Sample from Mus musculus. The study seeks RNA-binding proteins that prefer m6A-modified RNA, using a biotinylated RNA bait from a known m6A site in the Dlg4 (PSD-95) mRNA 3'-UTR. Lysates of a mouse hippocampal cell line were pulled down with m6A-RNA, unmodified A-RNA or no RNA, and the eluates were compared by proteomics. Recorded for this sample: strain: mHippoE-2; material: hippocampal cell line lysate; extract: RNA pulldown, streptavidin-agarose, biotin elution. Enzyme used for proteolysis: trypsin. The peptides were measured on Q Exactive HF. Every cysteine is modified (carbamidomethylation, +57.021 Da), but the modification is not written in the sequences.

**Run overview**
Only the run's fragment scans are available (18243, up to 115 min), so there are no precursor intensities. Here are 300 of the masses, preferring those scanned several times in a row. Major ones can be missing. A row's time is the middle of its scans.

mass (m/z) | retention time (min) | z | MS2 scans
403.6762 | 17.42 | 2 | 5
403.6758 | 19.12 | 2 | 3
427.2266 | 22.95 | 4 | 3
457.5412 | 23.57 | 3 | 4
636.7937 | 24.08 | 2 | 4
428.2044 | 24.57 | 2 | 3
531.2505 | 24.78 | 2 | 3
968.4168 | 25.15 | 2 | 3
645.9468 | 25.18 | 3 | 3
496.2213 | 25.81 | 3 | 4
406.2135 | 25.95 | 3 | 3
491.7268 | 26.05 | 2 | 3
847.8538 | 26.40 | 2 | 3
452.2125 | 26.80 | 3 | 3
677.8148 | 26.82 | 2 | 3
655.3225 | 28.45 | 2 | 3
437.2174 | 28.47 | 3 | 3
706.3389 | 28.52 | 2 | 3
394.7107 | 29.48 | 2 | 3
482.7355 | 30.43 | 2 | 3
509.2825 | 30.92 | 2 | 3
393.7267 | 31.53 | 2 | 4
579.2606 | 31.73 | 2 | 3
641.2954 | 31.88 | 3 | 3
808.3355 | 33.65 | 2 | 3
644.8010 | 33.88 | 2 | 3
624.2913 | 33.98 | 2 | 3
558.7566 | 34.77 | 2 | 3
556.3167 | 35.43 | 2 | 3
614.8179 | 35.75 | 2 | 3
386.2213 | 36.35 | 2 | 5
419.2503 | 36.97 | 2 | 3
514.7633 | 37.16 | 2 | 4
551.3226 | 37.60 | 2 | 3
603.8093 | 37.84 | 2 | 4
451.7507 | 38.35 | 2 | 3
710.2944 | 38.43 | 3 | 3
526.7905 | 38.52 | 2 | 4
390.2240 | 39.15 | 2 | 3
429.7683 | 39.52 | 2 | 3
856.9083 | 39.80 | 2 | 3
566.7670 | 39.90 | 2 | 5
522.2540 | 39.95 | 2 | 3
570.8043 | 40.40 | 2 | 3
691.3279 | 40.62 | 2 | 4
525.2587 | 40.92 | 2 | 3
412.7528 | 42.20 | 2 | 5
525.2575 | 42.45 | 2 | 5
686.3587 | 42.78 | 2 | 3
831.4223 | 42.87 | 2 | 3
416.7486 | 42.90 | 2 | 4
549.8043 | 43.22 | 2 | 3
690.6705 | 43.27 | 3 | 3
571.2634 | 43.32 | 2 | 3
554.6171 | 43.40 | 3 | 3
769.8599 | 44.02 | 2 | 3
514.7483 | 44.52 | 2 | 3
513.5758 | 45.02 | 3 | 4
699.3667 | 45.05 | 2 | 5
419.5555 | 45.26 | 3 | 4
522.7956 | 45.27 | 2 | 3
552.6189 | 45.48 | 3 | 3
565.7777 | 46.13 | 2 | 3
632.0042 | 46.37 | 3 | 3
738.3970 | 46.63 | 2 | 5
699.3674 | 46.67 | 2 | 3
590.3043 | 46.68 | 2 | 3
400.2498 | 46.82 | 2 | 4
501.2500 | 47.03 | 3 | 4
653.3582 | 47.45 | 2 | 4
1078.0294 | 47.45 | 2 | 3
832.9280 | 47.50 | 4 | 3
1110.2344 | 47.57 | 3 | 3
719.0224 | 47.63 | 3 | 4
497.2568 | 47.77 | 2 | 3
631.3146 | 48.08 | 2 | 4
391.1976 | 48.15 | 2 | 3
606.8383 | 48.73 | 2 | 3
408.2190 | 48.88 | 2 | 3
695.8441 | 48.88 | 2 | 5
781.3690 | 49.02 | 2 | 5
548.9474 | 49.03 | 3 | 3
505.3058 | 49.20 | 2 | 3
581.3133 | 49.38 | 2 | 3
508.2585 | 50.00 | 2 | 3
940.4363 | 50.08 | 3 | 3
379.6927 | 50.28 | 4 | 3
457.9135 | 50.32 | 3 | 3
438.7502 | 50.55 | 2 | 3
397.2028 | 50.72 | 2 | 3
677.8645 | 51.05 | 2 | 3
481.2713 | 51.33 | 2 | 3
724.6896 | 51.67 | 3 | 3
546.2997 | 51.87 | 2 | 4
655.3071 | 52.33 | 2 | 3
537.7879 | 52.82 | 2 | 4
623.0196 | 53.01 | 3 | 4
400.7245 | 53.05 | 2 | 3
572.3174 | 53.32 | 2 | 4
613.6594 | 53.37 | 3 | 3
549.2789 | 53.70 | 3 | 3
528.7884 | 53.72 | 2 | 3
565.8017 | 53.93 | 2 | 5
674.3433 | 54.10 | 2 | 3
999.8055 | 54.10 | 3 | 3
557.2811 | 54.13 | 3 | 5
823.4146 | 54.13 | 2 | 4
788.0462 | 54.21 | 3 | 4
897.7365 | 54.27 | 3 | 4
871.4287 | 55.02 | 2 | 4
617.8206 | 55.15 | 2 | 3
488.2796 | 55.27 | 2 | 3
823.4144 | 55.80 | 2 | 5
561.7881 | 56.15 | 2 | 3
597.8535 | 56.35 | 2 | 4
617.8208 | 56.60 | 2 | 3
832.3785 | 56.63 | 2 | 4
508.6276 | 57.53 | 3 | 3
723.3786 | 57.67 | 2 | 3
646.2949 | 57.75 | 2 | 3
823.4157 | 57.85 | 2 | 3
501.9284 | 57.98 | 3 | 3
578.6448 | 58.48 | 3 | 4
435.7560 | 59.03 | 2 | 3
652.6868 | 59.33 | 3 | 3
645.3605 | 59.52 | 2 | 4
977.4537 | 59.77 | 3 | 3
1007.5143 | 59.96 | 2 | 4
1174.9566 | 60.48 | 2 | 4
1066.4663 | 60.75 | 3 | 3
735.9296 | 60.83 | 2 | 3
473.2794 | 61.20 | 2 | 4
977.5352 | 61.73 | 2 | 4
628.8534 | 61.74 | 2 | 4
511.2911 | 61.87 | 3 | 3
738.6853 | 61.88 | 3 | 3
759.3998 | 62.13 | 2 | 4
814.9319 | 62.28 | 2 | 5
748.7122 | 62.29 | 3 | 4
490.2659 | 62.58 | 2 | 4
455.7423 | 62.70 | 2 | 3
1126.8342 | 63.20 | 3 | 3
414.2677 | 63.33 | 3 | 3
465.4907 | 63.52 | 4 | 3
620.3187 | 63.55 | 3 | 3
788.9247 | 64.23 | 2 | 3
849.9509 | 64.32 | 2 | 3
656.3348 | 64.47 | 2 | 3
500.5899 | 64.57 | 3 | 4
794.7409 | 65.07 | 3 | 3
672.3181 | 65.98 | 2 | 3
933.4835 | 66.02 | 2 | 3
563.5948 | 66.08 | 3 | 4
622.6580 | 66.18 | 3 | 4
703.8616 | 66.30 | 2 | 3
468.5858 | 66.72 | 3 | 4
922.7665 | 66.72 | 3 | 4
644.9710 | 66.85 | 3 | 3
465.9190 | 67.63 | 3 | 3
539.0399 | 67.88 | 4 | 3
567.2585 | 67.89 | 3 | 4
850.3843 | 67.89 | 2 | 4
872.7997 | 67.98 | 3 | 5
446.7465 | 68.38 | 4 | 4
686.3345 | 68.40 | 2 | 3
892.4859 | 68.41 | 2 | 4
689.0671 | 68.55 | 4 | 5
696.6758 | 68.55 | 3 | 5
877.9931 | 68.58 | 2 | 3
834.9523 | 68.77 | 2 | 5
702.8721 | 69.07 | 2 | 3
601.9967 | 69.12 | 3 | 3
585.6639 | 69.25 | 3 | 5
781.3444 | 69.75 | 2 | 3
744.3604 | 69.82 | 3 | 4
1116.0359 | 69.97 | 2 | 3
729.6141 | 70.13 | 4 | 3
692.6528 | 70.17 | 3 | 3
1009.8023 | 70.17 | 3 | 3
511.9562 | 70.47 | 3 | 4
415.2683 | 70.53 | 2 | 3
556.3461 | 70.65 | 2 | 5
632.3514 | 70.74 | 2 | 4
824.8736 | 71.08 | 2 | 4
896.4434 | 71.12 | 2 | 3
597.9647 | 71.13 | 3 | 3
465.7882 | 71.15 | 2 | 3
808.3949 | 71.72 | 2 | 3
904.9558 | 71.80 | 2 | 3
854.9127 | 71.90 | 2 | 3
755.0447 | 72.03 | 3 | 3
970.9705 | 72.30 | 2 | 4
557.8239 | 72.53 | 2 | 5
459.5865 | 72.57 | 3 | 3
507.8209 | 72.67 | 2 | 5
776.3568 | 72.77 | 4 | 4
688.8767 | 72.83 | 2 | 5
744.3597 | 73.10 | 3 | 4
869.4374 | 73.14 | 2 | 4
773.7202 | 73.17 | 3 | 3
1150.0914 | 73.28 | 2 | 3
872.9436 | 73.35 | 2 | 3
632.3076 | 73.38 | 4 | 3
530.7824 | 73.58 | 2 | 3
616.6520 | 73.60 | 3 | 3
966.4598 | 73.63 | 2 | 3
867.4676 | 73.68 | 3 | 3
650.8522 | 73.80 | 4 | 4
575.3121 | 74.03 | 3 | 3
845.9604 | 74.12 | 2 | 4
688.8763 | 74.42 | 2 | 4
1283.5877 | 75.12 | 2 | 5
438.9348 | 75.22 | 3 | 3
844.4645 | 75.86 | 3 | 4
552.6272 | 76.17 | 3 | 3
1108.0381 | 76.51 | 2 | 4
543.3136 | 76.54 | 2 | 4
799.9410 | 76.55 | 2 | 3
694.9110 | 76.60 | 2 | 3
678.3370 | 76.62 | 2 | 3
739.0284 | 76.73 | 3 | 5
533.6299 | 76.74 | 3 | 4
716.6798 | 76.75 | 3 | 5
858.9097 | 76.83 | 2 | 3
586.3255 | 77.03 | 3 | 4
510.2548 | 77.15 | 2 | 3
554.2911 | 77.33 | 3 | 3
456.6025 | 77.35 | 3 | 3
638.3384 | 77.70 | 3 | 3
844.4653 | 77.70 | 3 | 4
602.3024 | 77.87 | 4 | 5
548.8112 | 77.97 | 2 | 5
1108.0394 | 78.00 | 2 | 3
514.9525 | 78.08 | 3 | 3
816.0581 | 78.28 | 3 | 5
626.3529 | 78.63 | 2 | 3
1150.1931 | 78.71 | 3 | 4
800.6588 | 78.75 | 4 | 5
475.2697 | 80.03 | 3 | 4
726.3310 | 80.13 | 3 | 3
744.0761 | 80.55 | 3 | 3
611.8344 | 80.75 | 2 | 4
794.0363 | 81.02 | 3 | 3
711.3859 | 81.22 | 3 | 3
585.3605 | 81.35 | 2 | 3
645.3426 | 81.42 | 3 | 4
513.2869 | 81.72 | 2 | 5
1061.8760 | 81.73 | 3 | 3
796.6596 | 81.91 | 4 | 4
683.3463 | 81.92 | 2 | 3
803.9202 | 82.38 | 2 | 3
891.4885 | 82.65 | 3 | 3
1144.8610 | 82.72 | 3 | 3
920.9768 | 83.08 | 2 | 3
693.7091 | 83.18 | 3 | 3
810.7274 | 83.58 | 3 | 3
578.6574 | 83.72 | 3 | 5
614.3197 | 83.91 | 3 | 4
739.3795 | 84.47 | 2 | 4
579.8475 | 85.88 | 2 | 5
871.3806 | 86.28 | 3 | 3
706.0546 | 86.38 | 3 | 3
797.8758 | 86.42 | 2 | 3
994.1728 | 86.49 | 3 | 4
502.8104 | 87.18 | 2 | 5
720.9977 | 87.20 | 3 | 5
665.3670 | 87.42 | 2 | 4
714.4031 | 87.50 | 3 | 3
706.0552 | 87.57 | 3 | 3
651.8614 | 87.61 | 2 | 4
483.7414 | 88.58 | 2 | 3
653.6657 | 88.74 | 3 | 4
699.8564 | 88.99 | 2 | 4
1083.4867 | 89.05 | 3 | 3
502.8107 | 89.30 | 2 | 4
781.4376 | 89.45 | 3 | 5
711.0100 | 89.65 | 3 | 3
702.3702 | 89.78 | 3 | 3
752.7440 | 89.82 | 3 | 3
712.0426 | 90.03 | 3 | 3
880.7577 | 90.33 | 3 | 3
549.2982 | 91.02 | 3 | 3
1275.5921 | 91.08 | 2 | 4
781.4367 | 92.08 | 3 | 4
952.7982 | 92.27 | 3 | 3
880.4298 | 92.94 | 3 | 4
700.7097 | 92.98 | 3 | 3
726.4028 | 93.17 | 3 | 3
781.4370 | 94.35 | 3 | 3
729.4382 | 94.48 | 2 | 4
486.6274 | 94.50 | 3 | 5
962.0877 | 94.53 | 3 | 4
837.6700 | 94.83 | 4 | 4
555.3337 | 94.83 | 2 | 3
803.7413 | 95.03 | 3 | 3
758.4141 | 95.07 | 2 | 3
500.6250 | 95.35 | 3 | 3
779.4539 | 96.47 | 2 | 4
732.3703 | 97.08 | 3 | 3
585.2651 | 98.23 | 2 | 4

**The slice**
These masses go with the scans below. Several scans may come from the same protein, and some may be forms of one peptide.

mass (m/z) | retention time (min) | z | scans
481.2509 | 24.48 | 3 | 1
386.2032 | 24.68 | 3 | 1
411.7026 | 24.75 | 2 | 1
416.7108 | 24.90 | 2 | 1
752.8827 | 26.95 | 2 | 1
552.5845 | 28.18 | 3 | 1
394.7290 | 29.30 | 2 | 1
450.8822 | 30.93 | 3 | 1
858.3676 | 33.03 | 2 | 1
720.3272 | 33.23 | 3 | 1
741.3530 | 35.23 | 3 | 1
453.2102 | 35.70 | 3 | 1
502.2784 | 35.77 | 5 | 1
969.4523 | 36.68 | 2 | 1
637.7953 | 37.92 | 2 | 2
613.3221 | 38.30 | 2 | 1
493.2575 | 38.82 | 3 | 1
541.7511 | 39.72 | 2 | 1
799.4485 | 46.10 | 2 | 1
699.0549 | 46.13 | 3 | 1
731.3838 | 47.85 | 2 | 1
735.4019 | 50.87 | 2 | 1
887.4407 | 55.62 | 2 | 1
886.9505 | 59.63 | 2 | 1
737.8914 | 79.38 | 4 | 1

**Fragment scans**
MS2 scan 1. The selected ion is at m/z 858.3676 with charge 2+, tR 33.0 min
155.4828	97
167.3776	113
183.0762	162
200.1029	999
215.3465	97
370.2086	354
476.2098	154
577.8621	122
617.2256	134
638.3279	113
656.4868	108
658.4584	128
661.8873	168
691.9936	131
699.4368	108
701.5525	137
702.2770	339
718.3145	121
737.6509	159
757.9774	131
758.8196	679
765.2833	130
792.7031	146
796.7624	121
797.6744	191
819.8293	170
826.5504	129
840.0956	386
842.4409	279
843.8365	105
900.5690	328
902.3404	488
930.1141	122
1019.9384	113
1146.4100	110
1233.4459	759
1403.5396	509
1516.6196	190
Assignment: AQLGISEDHCEGEDR, probability 99%
Ions assigned: 183.08 b2-NH3, 200.10 b2, 370.21 b4, 476.21 y4, 617.23 y10++, 702.28 y12++, 758.82 y13++, 765.28 y6, 902.34 y7, 1146.41 y9, 1233.45 y10, 1403.54 y12, 1516.62 y13

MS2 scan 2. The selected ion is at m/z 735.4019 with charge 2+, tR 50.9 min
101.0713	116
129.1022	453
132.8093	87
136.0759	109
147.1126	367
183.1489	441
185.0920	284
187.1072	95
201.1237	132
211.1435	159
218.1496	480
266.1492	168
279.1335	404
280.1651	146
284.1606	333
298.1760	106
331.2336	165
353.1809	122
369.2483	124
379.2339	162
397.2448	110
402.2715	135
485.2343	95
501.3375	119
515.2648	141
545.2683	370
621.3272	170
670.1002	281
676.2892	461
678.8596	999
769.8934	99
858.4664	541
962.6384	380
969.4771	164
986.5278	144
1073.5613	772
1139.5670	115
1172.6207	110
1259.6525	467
Assignment: LPSVSQGANDVALAK, probability 99%
Ions assigned: 101.07 imm(Q), 129.10 y1-H2O, 147.11 y1, 183.15 a2, 185.09 int. PS, 187.11 int. SV, 201.12 y2-NH3, 211.14 b2, 218.15 y2, 266.15 int. PSV-H2O, 280.17 b3-H2O, 284.16 int. PSV, 298.18 b3, 331.23 y3, 369.25 a4, 379.23 b4-H2O, 397.24 b4, 402.27 y4, 501.34 y5, 621.33 y13-H2O++, 678.86 y14++, 858.47 y9, 986.53 y10, 1073.56 y11, 1139.57 b12, 1172.62 y12, 1259.65 y13

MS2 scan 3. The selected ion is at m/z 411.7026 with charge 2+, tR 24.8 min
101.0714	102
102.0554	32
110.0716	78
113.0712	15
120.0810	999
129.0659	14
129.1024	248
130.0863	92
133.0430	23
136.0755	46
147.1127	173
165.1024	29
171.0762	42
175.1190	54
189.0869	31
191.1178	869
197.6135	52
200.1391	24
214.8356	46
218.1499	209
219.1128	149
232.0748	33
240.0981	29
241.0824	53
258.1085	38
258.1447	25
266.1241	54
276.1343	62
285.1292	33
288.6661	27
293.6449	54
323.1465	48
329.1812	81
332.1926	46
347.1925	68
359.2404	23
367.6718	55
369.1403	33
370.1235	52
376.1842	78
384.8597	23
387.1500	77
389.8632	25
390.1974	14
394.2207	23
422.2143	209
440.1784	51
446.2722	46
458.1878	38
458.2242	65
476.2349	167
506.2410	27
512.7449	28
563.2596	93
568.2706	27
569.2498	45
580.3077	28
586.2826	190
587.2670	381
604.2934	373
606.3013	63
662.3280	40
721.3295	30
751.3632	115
Assignment: AFQEEAK, probability 99%
Ions assigned: 101.07 imm(Q), 102.06 imm(E), 120.08 imm(F), 129.10 y1-H2O, 130.09 y1-NH3, 147.11 y1, 191.12 a2, 200.14 y2-H2O, 218.15 y2, 219.11 b2, 240.10 int. QE-H2O, 258.11 int. QE, 276.13 int. FQ, 293.64 y5-H2O++, 329.18 y3-H2O, 347.19 y3, 367.67 y6-NH3++, 369.14 int. QEE-H2O, 376.18 y6++, 387.15 int. QEE, 458.19 int. QEEA, 458.22 y4-H2O, 476.23 y4, 586.28 y5-H2O, 587.27 y5-NH3, 604.29 y5, 751.36 y6

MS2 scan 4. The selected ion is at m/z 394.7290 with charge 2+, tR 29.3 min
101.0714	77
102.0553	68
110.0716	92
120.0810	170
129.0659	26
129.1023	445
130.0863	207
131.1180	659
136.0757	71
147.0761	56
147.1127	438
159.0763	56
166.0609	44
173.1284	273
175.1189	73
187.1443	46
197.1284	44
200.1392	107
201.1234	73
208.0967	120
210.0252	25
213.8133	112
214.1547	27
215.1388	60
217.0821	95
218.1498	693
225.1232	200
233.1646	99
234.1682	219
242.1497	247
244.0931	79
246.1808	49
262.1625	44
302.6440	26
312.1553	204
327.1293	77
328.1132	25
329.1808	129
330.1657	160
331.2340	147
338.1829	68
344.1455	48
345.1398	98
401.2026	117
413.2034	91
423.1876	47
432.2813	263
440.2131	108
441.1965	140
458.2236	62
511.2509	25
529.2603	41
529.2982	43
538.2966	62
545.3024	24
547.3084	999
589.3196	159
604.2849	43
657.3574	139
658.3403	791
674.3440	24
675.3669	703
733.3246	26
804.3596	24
Assignment: LQDTIAK, probability 99%
Ions assigned: 101.07 imm(Q), 129.10 y1-H2O, 130.09 y1-NH3, 147.11 y1, 187.14 int. TI-CO, 197.13 int. TI-H2O, 200.14 y2-H2O, 201.12 y2-NH3, 214.15 a2, 215.14 int. TI, 217.08 int. DT, 218.15 y2, 225.12 b2-NH3, 242.15 b2, 244.09 int. QD, 312.16 int. DTI-H2O, 327.13 int. QDT-H2O, 329.18 a3, 330.17 int. DTI, 331.23 y3, 338.18 y6++, 345.14 int. QDT, 401.20 int. DTIA, 432.28 y4, 440.21 b4-H2O, 441.20 b4-NH3, 458.22 b4, 529.30 y5-H2O, 547.31 y5, 657.36 y6-H2O, 658.34 y6-NH3, 675.37 y6

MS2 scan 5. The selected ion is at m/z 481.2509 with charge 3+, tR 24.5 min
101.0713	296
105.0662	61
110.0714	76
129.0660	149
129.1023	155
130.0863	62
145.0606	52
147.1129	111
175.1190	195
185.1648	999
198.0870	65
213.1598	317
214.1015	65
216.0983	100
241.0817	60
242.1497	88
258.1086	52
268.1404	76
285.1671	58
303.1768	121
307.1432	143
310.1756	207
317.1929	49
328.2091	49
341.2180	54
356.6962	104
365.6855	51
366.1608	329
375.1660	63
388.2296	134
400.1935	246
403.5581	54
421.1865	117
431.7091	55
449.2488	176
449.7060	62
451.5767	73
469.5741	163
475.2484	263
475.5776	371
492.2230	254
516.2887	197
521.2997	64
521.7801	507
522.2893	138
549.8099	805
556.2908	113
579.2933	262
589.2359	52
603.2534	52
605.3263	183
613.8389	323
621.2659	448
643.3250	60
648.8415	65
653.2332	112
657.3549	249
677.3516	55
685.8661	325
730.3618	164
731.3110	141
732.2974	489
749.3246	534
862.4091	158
Assignment: QRN[+0.9840]GVRPSHFSR, probability 99%
Ions assigned: 101.07 a1, 110.07 imm(H), 175.12 y1, 268.14 b2-NH3, 285.17 b2, 356.70 b6++, 365.69 y6++, 400.19 b3, 475.25 p-H2O+++, 475.58 p-NH3+++, 521.78 y9++, 579.29 y10++, 730.36 y6

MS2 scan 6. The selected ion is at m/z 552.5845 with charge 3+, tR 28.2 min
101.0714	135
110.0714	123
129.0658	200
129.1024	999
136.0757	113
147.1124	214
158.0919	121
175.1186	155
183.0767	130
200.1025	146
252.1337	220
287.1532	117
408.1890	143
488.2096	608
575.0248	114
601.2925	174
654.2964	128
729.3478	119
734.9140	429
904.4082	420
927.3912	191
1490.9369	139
Assignment: SREDIQGSEM[+15.9949]VTCK, probability 90%
Ions assigned: 101.07 imm(Q), 129.10 y1-H2O, 147.11 y1, 408.19 y3, 488.21 b4, 601.29 b5, 654.30 y5, 729.35 b6, 927.39 y8

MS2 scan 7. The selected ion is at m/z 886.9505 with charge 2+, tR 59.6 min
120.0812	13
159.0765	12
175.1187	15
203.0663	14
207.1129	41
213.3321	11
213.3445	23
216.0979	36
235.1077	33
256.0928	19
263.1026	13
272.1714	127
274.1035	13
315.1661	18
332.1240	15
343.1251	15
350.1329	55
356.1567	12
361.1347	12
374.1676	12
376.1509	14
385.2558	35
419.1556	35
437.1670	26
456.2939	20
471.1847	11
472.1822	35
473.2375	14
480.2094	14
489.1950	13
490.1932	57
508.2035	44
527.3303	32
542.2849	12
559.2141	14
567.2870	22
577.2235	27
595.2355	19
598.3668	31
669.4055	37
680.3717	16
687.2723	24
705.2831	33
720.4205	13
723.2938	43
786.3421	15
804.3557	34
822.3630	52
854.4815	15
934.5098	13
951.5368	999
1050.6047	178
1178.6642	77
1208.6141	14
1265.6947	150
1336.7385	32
Assignment: SFDSASQVPNAAAAAIPR, probability 99%
Ions assigned: 120.08 imm(F), 159.08 int. SA, 175.12 y1, 203.07 int. DS, 207.11 a2, 216.10 int. SQ, 235.11 b2, 256.09 int. DSA-H2O, 263.10 int. FD, 272.17 y2, 274.10 int. DSA, 315.17 int. SQV, 332.12 b3-H2O, 350.13 b3, 361.13 int. DSAS, 374.17 int. SASQ, 385.26 y3, 419.16 b4-H2O, 437.17 b4, 456.29 y4, 480.21 a5, 490.19 b5-H2O, 508.20 b5, 527.33 y5, 577.22 b6-H2O, 595.24 b6, 598.37 y6, 669.41 y7, 705.28 b7-H2O, 723.29 b7, 804.36 b8-H2O, 822.36 b8, 854.48 y9, 934.51 y10-NH3, 951.54 y10, 1050.60 y11, 1178.66 y12, 1265.69 y13, 1336.74 y14

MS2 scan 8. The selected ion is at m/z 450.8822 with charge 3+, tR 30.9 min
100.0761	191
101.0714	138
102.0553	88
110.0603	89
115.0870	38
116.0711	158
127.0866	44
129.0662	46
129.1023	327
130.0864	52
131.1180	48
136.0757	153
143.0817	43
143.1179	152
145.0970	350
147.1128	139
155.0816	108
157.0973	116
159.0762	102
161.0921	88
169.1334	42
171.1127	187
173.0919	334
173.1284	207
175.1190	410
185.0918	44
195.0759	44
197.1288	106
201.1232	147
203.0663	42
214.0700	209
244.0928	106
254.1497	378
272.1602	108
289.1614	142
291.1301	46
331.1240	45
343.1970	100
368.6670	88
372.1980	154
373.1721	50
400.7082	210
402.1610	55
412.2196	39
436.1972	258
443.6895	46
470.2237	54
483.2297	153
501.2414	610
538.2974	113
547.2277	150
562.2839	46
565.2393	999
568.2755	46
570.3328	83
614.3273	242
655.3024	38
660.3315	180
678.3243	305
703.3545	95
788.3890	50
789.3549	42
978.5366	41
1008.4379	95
Assignment: ATVASDQIEM[+15.9949]NR, probability 99%
Ions assigned: 101.07 imm(Q), 102.06 imm(E), 143.12 int. VA-CO, 145.10 a2, 155.08 b2-H2O, 159.08 int. AS, 171.11 int. VA, 173.09 b2, 173.13 int. TV-CO, 175.12 y1, 201.12 int. TV, 203.07 int. SD, 244.09 int. DQ, 254.15 b3-H2O, 272.16 b3, 289.16 y2, 331.12 int. SDQ, 343.20 b4, 372.20 y3-CH4SO, 373.17 int. VASD, 402.16 int. ASDQ, 412.22 b5-H2O, 436.20 y3, 501.24 y4-CH4SO, 547.23 y4-H2O, 565.24 y4, 614.33 y5-CH4SO, 655.30 b7-H2O, 678.32 y5, 789.35 y6-NH3, 1008.44 y8

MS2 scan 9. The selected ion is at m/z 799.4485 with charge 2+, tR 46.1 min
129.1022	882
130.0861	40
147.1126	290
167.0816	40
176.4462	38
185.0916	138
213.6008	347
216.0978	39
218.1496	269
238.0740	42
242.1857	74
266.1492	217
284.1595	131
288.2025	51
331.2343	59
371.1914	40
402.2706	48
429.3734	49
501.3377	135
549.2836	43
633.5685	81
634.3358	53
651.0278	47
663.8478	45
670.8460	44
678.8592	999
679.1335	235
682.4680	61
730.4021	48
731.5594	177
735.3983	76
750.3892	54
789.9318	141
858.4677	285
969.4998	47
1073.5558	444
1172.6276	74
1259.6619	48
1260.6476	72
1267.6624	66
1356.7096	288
Relative to scan 2, this peptide measures about 128.09 Da heavier. Shared peaks include scan 2's y3, y4, y5, y9, y11, y12, y13 and y14++. Moved by the same mass: that scan's b12 to 1267.66 (b13 here).
Assignment: KLPSVSQGANDVALAK, probability 99%
Ions assigned: 129.10 y1-H2O, 130.09 y1-NH3, 147.11 y1, 167.08 int. PS-H2O, 185.09 int. PS, 216.10 int. SQ, 218.15 y2, 242.19 b2, 266.15 int. PSV-H2O, 284.16 int. PSV, 331.23 y3, 371.19 int. PSVS, 402.27 y4, 501.34 y5, 549.28 b11++, 634.34 b13++, 678.86 y14++, 730.40 y7, 735.40 y15++, 858.47 y9, 969.50 y10-NH3, 1073.56 y11, 1172.63 y12, 1259.66 y13, 1267.66 b13, 1356.71 y14

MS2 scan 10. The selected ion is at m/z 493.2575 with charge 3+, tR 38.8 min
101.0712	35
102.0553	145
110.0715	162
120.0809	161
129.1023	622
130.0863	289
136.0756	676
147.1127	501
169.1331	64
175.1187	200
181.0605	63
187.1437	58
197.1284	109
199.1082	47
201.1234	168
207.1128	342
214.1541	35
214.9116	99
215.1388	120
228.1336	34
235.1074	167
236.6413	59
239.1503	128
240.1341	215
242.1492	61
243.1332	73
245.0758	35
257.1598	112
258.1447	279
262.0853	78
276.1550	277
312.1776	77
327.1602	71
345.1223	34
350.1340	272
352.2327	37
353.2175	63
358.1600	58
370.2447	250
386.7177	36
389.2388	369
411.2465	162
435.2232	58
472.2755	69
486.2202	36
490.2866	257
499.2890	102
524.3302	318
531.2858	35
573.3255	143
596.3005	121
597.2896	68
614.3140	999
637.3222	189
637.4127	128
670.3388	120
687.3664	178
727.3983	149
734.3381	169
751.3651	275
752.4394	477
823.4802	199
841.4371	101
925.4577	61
Assignment: KQIEDLNM[+15.9949]TLEK, probability 99%
Ions assigned: 101.07 imm(Q), 102.06 imm(E), 120.08 b2-H2O++, 129.10 y1-H2O, 130.09 y1-NH3, 147.11 y1, 187.14 int. TL-CO, 197.13 int. TL-H2O, 214.15 int. QI-CO, 215.14 int. TL, 228.13 int. LN, 236.64 y4-H2O++, 239.15 b2-H2O, 240.13 b2-NH3, 242.15 int. QI, 243.13 int. IE, 245.08 int. ED, 257.16 b2, 258.14 y2-H2O, 262.09 int. NM[+15.9949], 276.16 y2, 352.23 b3-H2O, 353.22 b3-NH3, 358.16 int. IED, 370.24 b3, 389.24 y3, 472.28 y4-H2O, 486.22 int. QIED, 490.29 y4, 499.29 b4, 573.33 y5-CH4SO, 596.30 b5-H2O, 597.29 b5-NH3, 614.31 b5, 637.32 y5, 687.37 y6-CH4SO, 727.40 b6, 734.34 y6-NH3, 751.37 y6, 841.44 b7

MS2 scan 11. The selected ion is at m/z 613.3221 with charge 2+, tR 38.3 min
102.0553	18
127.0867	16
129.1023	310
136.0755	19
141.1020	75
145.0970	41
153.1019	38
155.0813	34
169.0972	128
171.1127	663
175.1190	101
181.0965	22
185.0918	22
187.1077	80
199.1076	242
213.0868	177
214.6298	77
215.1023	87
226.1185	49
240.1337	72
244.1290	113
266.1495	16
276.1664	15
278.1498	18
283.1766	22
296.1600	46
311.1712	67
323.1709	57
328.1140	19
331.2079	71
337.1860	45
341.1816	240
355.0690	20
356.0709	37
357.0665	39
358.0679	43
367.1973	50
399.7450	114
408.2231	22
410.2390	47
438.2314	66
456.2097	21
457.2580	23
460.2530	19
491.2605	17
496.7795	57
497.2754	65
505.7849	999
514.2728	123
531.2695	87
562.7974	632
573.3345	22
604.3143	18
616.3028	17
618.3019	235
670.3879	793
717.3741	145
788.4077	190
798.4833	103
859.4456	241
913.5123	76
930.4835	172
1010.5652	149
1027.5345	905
Assignment: TPPAAAVSPMQR, probability 99%
Ions assigned: 141.10 int. PA-CO, 169.10 int. PA, 171.11 a2, 175.12 y1, 181.10 b2-H2O, 185.09 int. SP, 187.11 int. VS, 199.11 b2, 240.13 int. PAA, 266.15 int. PPA, 278.15 b3-H2O, 296.16 b3, 311.17 int. PAAA, 337.19 int. PPAA, 367.20 b4, 408.22 int. PPAAA, 410.24 a5, 438.23 b5, 491.26 b6-H2O, 497.28 int. PAAAVS, 514.27 y10++, 531.27 y4, 562.80 y11++, 604.31 p-H2O++, 618.30 y5, 717.37 y6, 788.41 y7, 859.45 y8, 930.48 y9, 1027.53 y10

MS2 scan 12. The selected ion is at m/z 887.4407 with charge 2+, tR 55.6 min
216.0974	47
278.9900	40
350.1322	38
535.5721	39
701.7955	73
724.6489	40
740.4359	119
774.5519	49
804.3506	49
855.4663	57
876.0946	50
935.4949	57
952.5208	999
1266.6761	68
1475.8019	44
Compared with scan 7, this peptide measures about 0.98 Da heavier. Shared peaks include scan 7's b3. Moved by the same mass: scan 7's y9 to 855.47, y10 to 952.52, y13 to 1266.68.
Assignment: SFDSASQVPN[+0.9840]AAAAAIPR, probability 85% or other, probability 15%
Ions assigned: 216.10 int. SQ, 350.13 b3, 740.44 y8, 804.35 b8-H2O, 855.47 y9, 935.49 y10-NH3, 952.52 y10, 1266.68 y13

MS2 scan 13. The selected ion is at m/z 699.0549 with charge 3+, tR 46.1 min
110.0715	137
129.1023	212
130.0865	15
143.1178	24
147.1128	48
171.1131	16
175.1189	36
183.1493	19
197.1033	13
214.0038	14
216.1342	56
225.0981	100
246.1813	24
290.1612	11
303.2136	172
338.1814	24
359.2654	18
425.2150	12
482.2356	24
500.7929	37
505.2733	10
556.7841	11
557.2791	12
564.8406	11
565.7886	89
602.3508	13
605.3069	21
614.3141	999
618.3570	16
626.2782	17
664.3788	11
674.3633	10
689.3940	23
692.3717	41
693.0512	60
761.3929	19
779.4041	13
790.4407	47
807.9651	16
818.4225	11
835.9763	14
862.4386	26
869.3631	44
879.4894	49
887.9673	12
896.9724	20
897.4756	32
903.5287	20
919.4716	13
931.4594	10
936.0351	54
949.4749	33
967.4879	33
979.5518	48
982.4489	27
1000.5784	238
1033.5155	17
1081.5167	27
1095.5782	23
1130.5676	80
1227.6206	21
Assignment: HSISGPISTSKPLTALSDKR, probability 99%
Ions assigned: 110.07 imm(H), 175.12 y1, 197.10 a2, 216.13 int. SK, 225.10 b2, 303.21 y2, 338.18 b3, 425.22 b4, 482.24 b5, 500.79 y9++, 505.27 y4, 564.84 y10++, 618.36 y5, 664.38 a7, 674.36 b7-H2O, 689.39 y6, 692.37 b7, 693.05 p-H2O+++, 761.39 b8-H2O, 779.40 b8, 790.44 y7, 835.98 y16++, 862.44 b9-H2O, 879.49 y17++, 887.97 b18-H2O++, 896.97 b18++, 897.48 b18++ isotope, 903.53 y8, 936.04 y18++, 949.47 b10-H2O, 967.49 b10, 979.55 y19++, 1000.58 y9, 1095.58 b11
Likely interfering peptide: GLPPNTTDQDLVK/2 at m/z 699.37, with 147.11 y1, 171.11 b2, 246.18 y2, 359.27 y3, 602.35 y5, 818.42 y7, 919.47 y8, 1033.52 y9, 1130.57 y10, 1227.62 y11

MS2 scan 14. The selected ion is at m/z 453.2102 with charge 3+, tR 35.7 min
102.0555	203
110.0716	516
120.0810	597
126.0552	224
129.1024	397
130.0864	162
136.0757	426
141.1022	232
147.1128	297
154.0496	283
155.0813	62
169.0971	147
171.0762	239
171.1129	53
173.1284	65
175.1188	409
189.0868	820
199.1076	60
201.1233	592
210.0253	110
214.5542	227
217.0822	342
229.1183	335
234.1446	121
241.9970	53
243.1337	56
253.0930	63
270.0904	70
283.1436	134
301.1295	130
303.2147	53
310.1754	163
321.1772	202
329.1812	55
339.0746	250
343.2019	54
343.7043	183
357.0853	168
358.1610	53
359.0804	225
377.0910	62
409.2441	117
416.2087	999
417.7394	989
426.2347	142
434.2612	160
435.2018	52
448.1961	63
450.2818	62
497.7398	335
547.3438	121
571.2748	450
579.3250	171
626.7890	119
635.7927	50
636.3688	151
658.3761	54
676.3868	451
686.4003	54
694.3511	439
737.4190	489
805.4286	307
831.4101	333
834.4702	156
Assignment: SEFYHDEFKR, probability 99%
Ions assigned: 102.06 imm(E), 110.07 imm(H), 120.08 imm(F), 136.08 imm(Y), 175.12 y1, 189.09 a2, 217.08 b2, 253.09 int. HD, 301.13 int. YH, 303.21 y2, 416.21 y6++, 448.20 int. FYH, 450.28 y3, 497.74 y7++, 571.27 y8++, 579.33 y4, 626.79 y9-H2O++, 635.79 y9++, 694.35 y5, 831.41 y6
Likely interfering peptide: APTNIVYK/2 at m/z 453.26, with 147.11 y1, 169.10 b2, 310.18 y2, 409.24 y3, 636.37 y5, 737.42 y6, 834.47 y7

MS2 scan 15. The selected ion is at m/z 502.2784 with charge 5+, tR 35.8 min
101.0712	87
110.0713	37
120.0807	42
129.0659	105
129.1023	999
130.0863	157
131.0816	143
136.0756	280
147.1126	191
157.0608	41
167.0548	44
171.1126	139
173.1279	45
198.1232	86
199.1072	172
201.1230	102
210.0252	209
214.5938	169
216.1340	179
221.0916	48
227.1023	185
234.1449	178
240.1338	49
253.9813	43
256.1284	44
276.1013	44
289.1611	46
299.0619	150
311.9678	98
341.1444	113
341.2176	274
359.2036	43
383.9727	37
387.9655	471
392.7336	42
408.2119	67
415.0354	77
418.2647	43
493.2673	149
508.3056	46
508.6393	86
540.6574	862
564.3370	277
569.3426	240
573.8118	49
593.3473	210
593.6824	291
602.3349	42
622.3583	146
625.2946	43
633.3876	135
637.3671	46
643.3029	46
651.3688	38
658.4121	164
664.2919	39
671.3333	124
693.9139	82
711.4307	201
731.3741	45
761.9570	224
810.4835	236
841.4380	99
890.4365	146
Assignment: SKPENSSSAPTGVKPVRPGAAAALSK, probability 99%
Ions assigned: 101.07 int. GA-CO, 129.07 int. GA, 129.10 y1-H2O, 130.09 y1-NH3, 147.11 y1, 198.12 b2-H2O, 199.11 b2-NH3, 201.12 y4-NH3++, 216.13 b2, 227.10 int. PE, 234.14 y2, 256.13 int. SAP, 341.14 int. PEN, 418.26 y4, 508.31 y16+++, 540.66 y17+++, 564.34 y18+++, 569.34 y12++, 593.35 y19+++, 593.68 y19+++ isotope, 622.36 y20+++, 625.29 b6-H2O, 633.39 y13++, 643.30 b6, 651.37 y21+++, 711.43 y15++, 761.96 y16++, 810.48 y17++

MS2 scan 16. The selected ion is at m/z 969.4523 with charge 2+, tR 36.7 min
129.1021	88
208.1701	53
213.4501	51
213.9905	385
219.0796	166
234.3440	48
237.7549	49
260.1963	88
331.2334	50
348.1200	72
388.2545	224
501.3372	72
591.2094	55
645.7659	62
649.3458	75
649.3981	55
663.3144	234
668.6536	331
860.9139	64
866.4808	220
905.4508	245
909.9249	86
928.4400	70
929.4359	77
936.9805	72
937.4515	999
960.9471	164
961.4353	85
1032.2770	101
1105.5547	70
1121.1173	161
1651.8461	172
Assignment: M[+15.9949]AEQDNKEAQEM[+15.9949]IGALK, probability 99%
Ions assigned: 129.10 y1-H2O, 219.08 b2, 260.20 y2, 331.23 y3, 348.12 b3, 388.25 y4, 501.34 y5, 591.21 b5, 645.77 b11++, 937.45 p-CH4SO++, 1105.55 y10

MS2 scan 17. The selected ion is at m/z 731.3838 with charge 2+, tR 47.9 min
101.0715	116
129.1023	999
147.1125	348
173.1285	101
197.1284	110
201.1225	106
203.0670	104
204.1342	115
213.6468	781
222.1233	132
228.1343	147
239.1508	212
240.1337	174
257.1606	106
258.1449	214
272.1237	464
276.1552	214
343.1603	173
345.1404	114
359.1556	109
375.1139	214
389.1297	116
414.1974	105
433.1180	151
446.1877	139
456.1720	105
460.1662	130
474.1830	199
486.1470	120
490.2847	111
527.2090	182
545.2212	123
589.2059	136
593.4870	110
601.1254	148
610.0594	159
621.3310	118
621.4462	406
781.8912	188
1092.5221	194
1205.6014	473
Compared with scan 10, the neutral mass is about 16.00 Da lighter. Recurring here: scan 10's b2, y1, y2 and y4. Moved by the same mass: scan 10's y5 to 621.33.
Assignment: KQIEDLNMTLEK, probability 99%
Ions assigned: 101.07 imm(Q), 129.10 y1-H2O, 147.11 y1, 239.15 b2-H2O, 240.13 b2-NH3, 257.16 b2, 258.14 y2-H2O, 276.16 y2, 343.16 int. DLN, 490.28 y4, 621.33 y5, 1092.52 y9, 1205.60 y10

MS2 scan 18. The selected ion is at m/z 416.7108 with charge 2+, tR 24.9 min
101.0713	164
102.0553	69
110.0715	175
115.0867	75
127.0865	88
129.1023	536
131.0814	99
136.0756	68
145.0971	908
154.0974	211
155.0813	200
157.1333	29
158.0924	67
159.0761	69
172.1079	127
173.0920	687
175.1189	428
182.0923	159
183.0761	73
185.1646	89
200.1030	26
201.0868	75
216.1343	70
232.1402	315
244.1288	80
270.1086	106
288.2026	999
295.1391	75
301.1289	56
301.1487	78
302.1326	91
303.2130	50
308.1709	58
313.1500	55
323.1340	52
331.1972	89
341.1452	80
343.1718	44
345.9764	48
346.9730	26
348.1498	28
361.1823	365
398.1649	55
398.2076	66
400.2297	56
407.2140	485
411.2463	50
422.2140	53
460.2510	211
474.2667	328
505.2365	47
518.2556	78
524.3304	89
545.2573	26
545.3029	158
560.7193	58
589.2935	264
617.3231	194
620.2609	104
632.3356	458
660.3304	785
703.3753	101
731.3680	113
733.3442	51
Assignment: TAAEGDIR, probability 99%
Ions assigned: 102.06 imm(E), 145.10 a2, 155.08 b2-H2O, 158.09 y1-NH3, 173.09 b2, 175.12 y1, 183.08 int. AE-H2O, 201.09 int. AE, 216.13 a3, 244.13 b3, 288.20 y2, 460.25 y4, 589.29 y5, 660.33 y6, 731.37 y7

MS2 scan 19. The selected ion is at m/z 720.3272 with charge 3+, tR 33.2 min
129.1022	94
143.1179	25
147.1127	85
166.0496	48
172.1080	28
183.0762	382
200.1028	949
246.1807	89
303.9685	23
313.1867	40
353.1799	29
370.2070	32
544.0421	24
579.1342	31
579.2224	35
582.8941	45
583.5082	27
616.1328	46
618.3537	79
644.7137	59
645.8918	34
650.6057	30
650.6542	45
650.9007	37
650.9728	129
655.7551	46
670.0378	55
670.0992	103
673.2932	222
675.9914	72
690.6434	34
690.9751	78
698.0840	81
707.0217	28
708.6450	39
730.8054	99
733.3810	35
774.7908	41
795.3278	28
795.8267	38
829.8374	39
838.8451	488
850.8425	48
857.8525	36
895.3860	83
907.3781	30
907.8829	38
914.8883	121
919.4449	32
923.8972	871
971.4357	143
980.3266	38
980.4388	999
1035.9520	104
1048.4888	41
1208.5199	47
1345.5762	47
Relative to scan 1, this peptide measures about 443.24 Da heavier. Shared peaks include that scan's b2 and b4. Shifted by that mass, divided by the ion's charge: scan 1's y4 to 919.44 (y8 here), y6 to 1208.52 (y10 here), y7 to 1345.58 (y11 here), y10++ to 838.85 (y14++ here), y12++ to 923.90 (y16++ here).
Assignment: AQLGISEDHCEGEDRSEVK, probability 99%
Ions assigned: 129.10 y1-H2O, 147.11 y1, 172.11 a2, 183.08 b2-NH3, 200.10 b2, 246.18 y2, 313.19 b3, 353.18 b4-NH3, 370.21 b4, 618.35 y5, 673.29 y11++, 730.81 y12++, 733.38 y6, 795.33 y13++, 795.83 y13++ isotope, 829.84 y14-H2O++, 838.85 y14++, 895.39 y15++, 914.89 y16-H2O++, 919.44 y8, 923.90 y16++, 971.44 y17-H2O++, 980.44 y17++, 1035.95 y18-NH3++, 1048.49 y9, 1208.52 y10, 1345.58 y11

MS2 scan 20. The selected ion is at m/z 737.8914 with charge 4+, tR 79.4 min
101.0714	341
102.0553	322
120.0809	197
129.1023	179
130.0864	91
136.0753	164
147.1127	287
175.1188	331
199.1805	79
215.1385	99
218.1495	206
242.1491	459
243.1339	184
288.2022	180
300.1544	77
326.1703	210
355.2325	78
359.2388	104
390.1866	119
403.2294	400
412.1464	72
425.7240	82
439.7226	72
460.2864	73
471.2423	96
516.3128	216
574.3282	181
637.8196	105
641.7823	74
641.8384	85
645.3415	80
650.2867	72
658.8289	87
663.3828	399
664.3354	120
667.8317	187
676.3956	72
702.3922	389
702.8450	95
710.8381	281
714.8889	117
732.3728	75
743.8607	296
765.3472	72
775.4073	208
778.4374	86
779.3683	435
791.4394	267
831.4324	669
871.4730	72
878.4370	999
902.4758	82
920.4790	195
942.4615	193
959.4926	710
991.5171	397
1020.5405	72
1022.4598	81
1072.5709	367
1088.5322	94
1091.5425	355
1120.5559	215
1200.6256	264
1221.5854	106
Assignment: ETIIAHQPTDVESTLLQLQEQNTAIR, probability 90%
Ions assigned: 101.07 imm(Q), 102.06 a1, 175.12 y1, 288.20 y2, 326.17 b3-H2O, 355.23 int. LLQ, 359.24 y3, 460.29 y4, 471.24 y8-H2O++, 574.33 y5, 658.83 b12-H2O++, 667.83 b12++, 702.39 y6, 775.41 b7-H2O, 831.43 y7, 942.46 y8-NH3, 959.49 y8, 991.52 b9, 1072.57 y9, 1088.53 b10-H2O, 1200.63 y10

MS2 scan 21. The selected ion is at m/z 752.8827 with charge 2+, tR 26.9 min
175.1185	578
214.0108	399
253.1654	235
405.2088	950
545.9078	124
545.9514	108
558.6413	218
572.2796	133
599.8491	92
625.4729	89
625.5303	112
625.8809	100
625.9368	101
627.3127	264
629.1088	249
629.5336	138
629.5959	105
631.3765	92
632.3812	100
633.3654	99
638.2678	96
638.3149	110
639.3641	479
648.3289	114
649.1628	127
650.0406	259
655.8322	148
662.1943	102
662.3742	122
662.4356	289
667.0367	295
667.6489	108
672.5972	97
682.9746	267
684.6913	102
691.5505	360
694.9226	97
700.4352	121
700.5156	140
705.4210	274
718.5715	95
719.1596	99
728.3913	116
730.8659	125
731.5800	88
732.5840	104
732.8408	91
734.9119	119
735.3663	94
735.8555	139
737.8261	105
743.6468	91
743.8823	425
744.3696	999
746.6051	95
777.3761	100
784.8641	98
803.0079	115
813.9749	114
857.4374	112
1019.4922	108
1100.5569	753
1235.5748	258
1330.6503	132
Assignment: LRSELEEKDTER, probability 99%
Ions assigned: 175.12 y1, 253.17 b2-NH3, 405.21 y3, 648.33 y5, 728.39 b6, 743.88 p-H2O++, 744.37 p-NH3++, 777.38 y6, 857.44 b7, 1019.49 y8, 1100.56 b9, 1235.57 y10, 1330.65 b11

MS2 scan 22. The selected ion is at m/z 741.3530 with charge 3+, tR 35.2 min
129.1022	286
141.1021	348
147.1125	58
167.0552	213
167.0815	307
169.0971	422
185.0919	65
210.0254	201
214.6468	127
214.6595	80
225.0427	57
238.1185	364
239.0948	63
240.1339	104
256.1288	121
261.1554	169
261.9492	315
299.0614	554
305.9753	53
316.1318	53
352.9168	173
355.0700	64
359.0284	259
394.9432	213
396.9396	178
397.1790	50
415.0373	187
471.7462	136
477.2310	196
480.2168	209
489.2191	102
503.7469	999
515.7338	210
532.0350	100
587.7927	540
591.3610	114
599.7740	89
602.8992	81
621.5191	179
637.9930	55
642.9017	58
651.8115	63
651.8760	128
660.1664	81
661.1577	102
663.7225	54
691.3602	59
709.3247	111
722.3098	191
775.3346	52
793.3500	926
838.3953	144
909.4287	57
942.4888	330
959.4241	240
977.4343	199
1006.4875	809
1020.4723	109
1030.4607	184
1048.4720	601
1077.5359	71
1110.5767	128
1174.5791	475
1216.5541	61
Assignment: KSTCSSAAPSAPAPAM[+15.9949]TISENK, probability 99%
Ions assigned: 129.10 y1-H2O, 141.10 int. AP-CO, 147.11 y1, 167.08 int. PS-H2O, 169.10 int. AP, 185.09 int. PS, 238.12 int. APS-H2O, 240.13 int. AAP, 256.13 int. APS, 261.16 y2, 316.13 int. PAM[+15.9949], 397.18 b8++, 471.75 y9-CH4SO++, 477.23 y4, 480.22 b10-H2O++, 489.22 b10++, 503.75 y9++, 515.73 b11-H2O++, 587.79 y11++, 599.77 b13-H2O++, 691.36 y6, 722.31 b7, 775.33 b8-H2O, 793.35 b8, 838.40 y7, 909.43 y8, 942.49 y9-CH4SO, 959.42 b10-H2O, 977.43 b10, 1006.49 y9, 1020.47 a11, 1030.46 b11-H2O, 1048.47 b11, 1110.58 y11-CH4SO, 1174.58 y11, 1216.55 b13

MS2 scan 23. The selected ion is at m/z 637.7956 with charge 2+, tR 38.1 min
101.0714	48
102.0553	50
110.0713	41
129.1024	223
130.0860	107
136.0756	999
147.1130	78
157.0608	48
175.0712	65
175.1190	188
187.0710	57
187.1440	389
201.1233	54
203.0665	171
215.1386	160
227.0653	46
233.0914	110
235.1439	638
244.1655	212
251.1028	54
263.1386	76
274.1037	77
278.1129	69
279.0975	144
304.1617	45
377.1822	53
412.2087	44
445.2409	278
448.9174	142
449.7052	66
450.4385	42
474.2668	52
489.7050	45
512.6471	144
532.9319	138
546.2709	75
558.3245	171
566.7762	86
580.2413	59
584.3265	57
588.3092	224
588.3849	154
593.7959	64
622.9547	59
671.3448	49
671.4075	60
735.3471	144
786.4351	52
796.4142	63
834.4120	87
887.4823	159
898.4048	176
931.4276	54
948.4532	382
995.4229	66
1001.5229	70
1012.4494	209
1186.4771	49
Assignment: VYNYM[+15.9949]NAVER, probability 99%
Ions assigned: 102.06 imm(E), 136.08 imm(Y), 175.12 y1, 235.14 a2, 263.14 b2, 304.16 y2, 377.18 b3, 449.71 y7++, 474.27 y4, 588.31 y5, 671.34 y6-CH4SO, 735.35 y6, 834.41 y7-CH4SO, 898.40 y7, 948.45 y8-CH4SO, 995.42 y8-NH3, 1012.45 y8

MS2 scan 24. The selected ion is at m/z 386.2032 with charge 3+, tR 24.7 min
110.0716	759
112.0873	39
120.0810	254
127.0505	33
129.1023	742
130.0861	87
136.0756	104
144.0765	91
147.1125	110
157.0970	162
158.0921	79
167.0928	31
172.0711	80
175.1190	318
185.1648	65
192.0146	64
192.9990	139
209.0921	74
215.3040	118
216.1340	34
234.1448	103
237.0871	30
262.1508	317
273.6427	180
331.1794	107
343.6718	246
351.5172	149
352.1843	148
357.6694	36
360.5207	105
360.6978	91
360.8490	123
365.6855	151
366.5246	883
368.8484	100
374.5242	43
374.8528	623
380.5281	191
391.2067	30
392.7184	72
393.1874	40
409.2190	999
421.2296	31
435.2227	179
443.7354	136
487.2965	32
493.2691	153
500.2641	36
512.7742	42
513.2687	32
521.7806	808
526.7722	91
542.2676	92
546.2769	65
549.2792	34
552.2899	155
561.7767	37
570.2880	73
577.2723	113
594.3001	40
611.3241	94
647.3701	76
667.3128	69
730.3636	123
Against scan 5, this peptide measures about 285.14 Da lighter. Recurring here: scan 5's y1, y6, y6++ and y9++.
Assignment: NGVRPSHFSR, probability 99%
Ions assigned: 110.07 imm(H), 112.09 imm(R-NH3), 120.08 imm(F), 129.10 int. GV-CO, 144.08 a2, 157.10 int. GV, 158.09 y1-NH3, 172.07 b2, 175.12 y1, 262.15 y2, 273.64 y4++, 365.69 y6++, 380.53 p-NH3+++, 391.21 y3-H2O, 409.22 y3, 435.22 y7-NH3++, 443.74 y7++, 493.27 y8++, 512.77 y9-H2O++, 513.27 y9-NH3++, 521.78 y9++, 546.28 y4, 594.30 b6-NH3, 611.32 b6, 730.36 y6

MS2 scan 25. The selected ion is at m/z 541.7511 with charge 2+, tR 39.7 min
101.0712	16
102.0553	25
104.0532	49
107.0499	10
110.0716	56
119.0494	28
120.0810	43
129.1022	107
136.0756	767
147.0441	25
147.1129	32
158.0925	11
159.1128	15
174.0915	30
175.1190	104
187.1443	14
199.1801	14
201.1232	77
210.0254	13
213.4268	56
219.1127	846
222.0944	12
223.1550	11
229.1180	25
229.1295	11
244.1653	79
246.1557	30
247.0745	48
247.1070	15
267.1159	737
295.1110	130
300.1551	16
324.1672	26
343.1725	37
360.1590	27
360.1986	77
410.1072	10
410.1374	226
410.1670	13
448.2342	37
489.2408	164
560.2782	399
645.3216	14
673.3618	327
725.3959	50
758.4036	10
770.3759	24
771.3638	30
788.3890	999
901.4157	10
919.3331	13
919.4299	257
Assignment: YMDLAENAR, probability 99%
Ions assigned: 102.06 imm(E), 104.05 imm(M), 136.08 imm(Y), 158.09 y1-NH3, 175.12 y1, 201.12 int. DL-CO, 229.12 int. DL, 229.13 y2-NH3, 246.16 y2, 247.07 int. MD, 267.12 a2, 295.11 b2, 300.16 int. DLA, 343.17 y3-NH3, 360.16 int. MDL, 360.20 y3, 410.14 b3, 489.24 y4, 560.28 y5, 673.36 y6, 770.38 y7-H2O, 771.36 y7-NH3, 788.39 y7, 901.42 y8-H2O, 919.43 y8

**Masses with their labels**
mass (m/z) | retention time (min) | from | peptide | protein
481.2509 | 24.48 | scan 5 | QRN[+0.9840]GVRPSHFSR | Rps19
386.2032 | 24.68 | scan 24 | NGVRPSHFSR | Rps19
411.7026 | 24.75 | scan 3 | AFQEEAK | Specc1l
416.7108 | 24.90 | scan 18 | TAAEGDIR | Specc1l
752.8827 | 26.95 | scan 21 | LRSELEEKDTER | Specc1l
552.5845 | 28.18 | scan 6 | SREDIQGSEM[+15.9949]VTCK | Gan
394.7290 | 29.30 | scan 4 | LQDTIAK | Specc1l
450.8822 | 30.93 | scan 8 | ATVASDQIEM[+15.9949]NR | Specc1l
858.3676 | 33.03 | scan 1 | AQLGISEDHCEGEDR | Specc1l
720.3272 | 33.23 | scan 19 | AQLGISEDHCEGEDRSEVK | Specc1l
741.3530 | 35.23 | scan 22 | KSTCSSAAPSAPAPAM[+15.9949]TISENK | Specc1l
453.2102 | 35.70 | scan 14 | SEFYHDEFKR | Gan
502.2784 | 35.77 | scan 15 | SKPENSSSAPTGVKPVRPGAAAALSK | Specc1l
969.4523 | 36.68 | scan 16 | M[+15.9949]AEQDNKEAQEM[+15.9949]IGALK | Specc1l
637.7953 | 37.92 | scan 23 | VYNYM[+15.9949]NAVER | Specc1l
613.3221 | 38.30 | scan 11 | TPPAAAVSPMQR | Specc1l
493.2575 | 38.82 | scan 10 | KQIEDLNM[+15.9949]TLEK | Specc1l
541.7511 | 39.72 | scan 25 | YMDLAENAR | Specc1l
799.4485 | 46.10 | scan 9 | KLPSVSQGANDVALAK | Specc1l
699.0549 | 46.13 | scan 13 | HSISGPISTSKPLTALSDKR | Specc1l
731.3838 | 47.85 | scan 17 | KQIEDLNMTLEK | Specc1l
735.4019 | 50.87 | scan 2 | LPSVSQGANDVALAK | Specc1l
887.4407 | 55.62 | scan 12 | SFDSASQVPN[+0.9840]AAAAAIPR | Specc1l
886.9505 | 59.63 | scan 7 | SFDSASQVPNAAAAAIPR | Specc1l
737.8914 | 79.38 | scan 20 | ETIIAHQPTDVESTLLQLQEQNTAIR | Specc1l

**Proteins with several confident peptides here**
- Scans 1, 2, 3, 4, 7, 8, 9, 10, 11, 12, 13, 15, 16, 17, 18, 19, 20, 21, 22, 23 and 25: 19 peptides of Cytospin-A (Specc1l, Q2KN98). These scans cover residues 26-51, 76-97, 137-152, 158-165, 211-255, 496-504, 523-539, 568-579, 641-647, 654-684, 808-817, 848-865 and 875-906 of its 1118 residues.
- Scans 5 and 24: 2 peptides of Small ribosomal subunit protein eS19 (Rps19, Q9CZX8). These scans cover residues 83-94 of its 145 residues.
- Scans 6 and 14: 2 peptides of Gigaxonin (Gan, Q8CA72). These scans cover residues 478-501 of its 597 residues.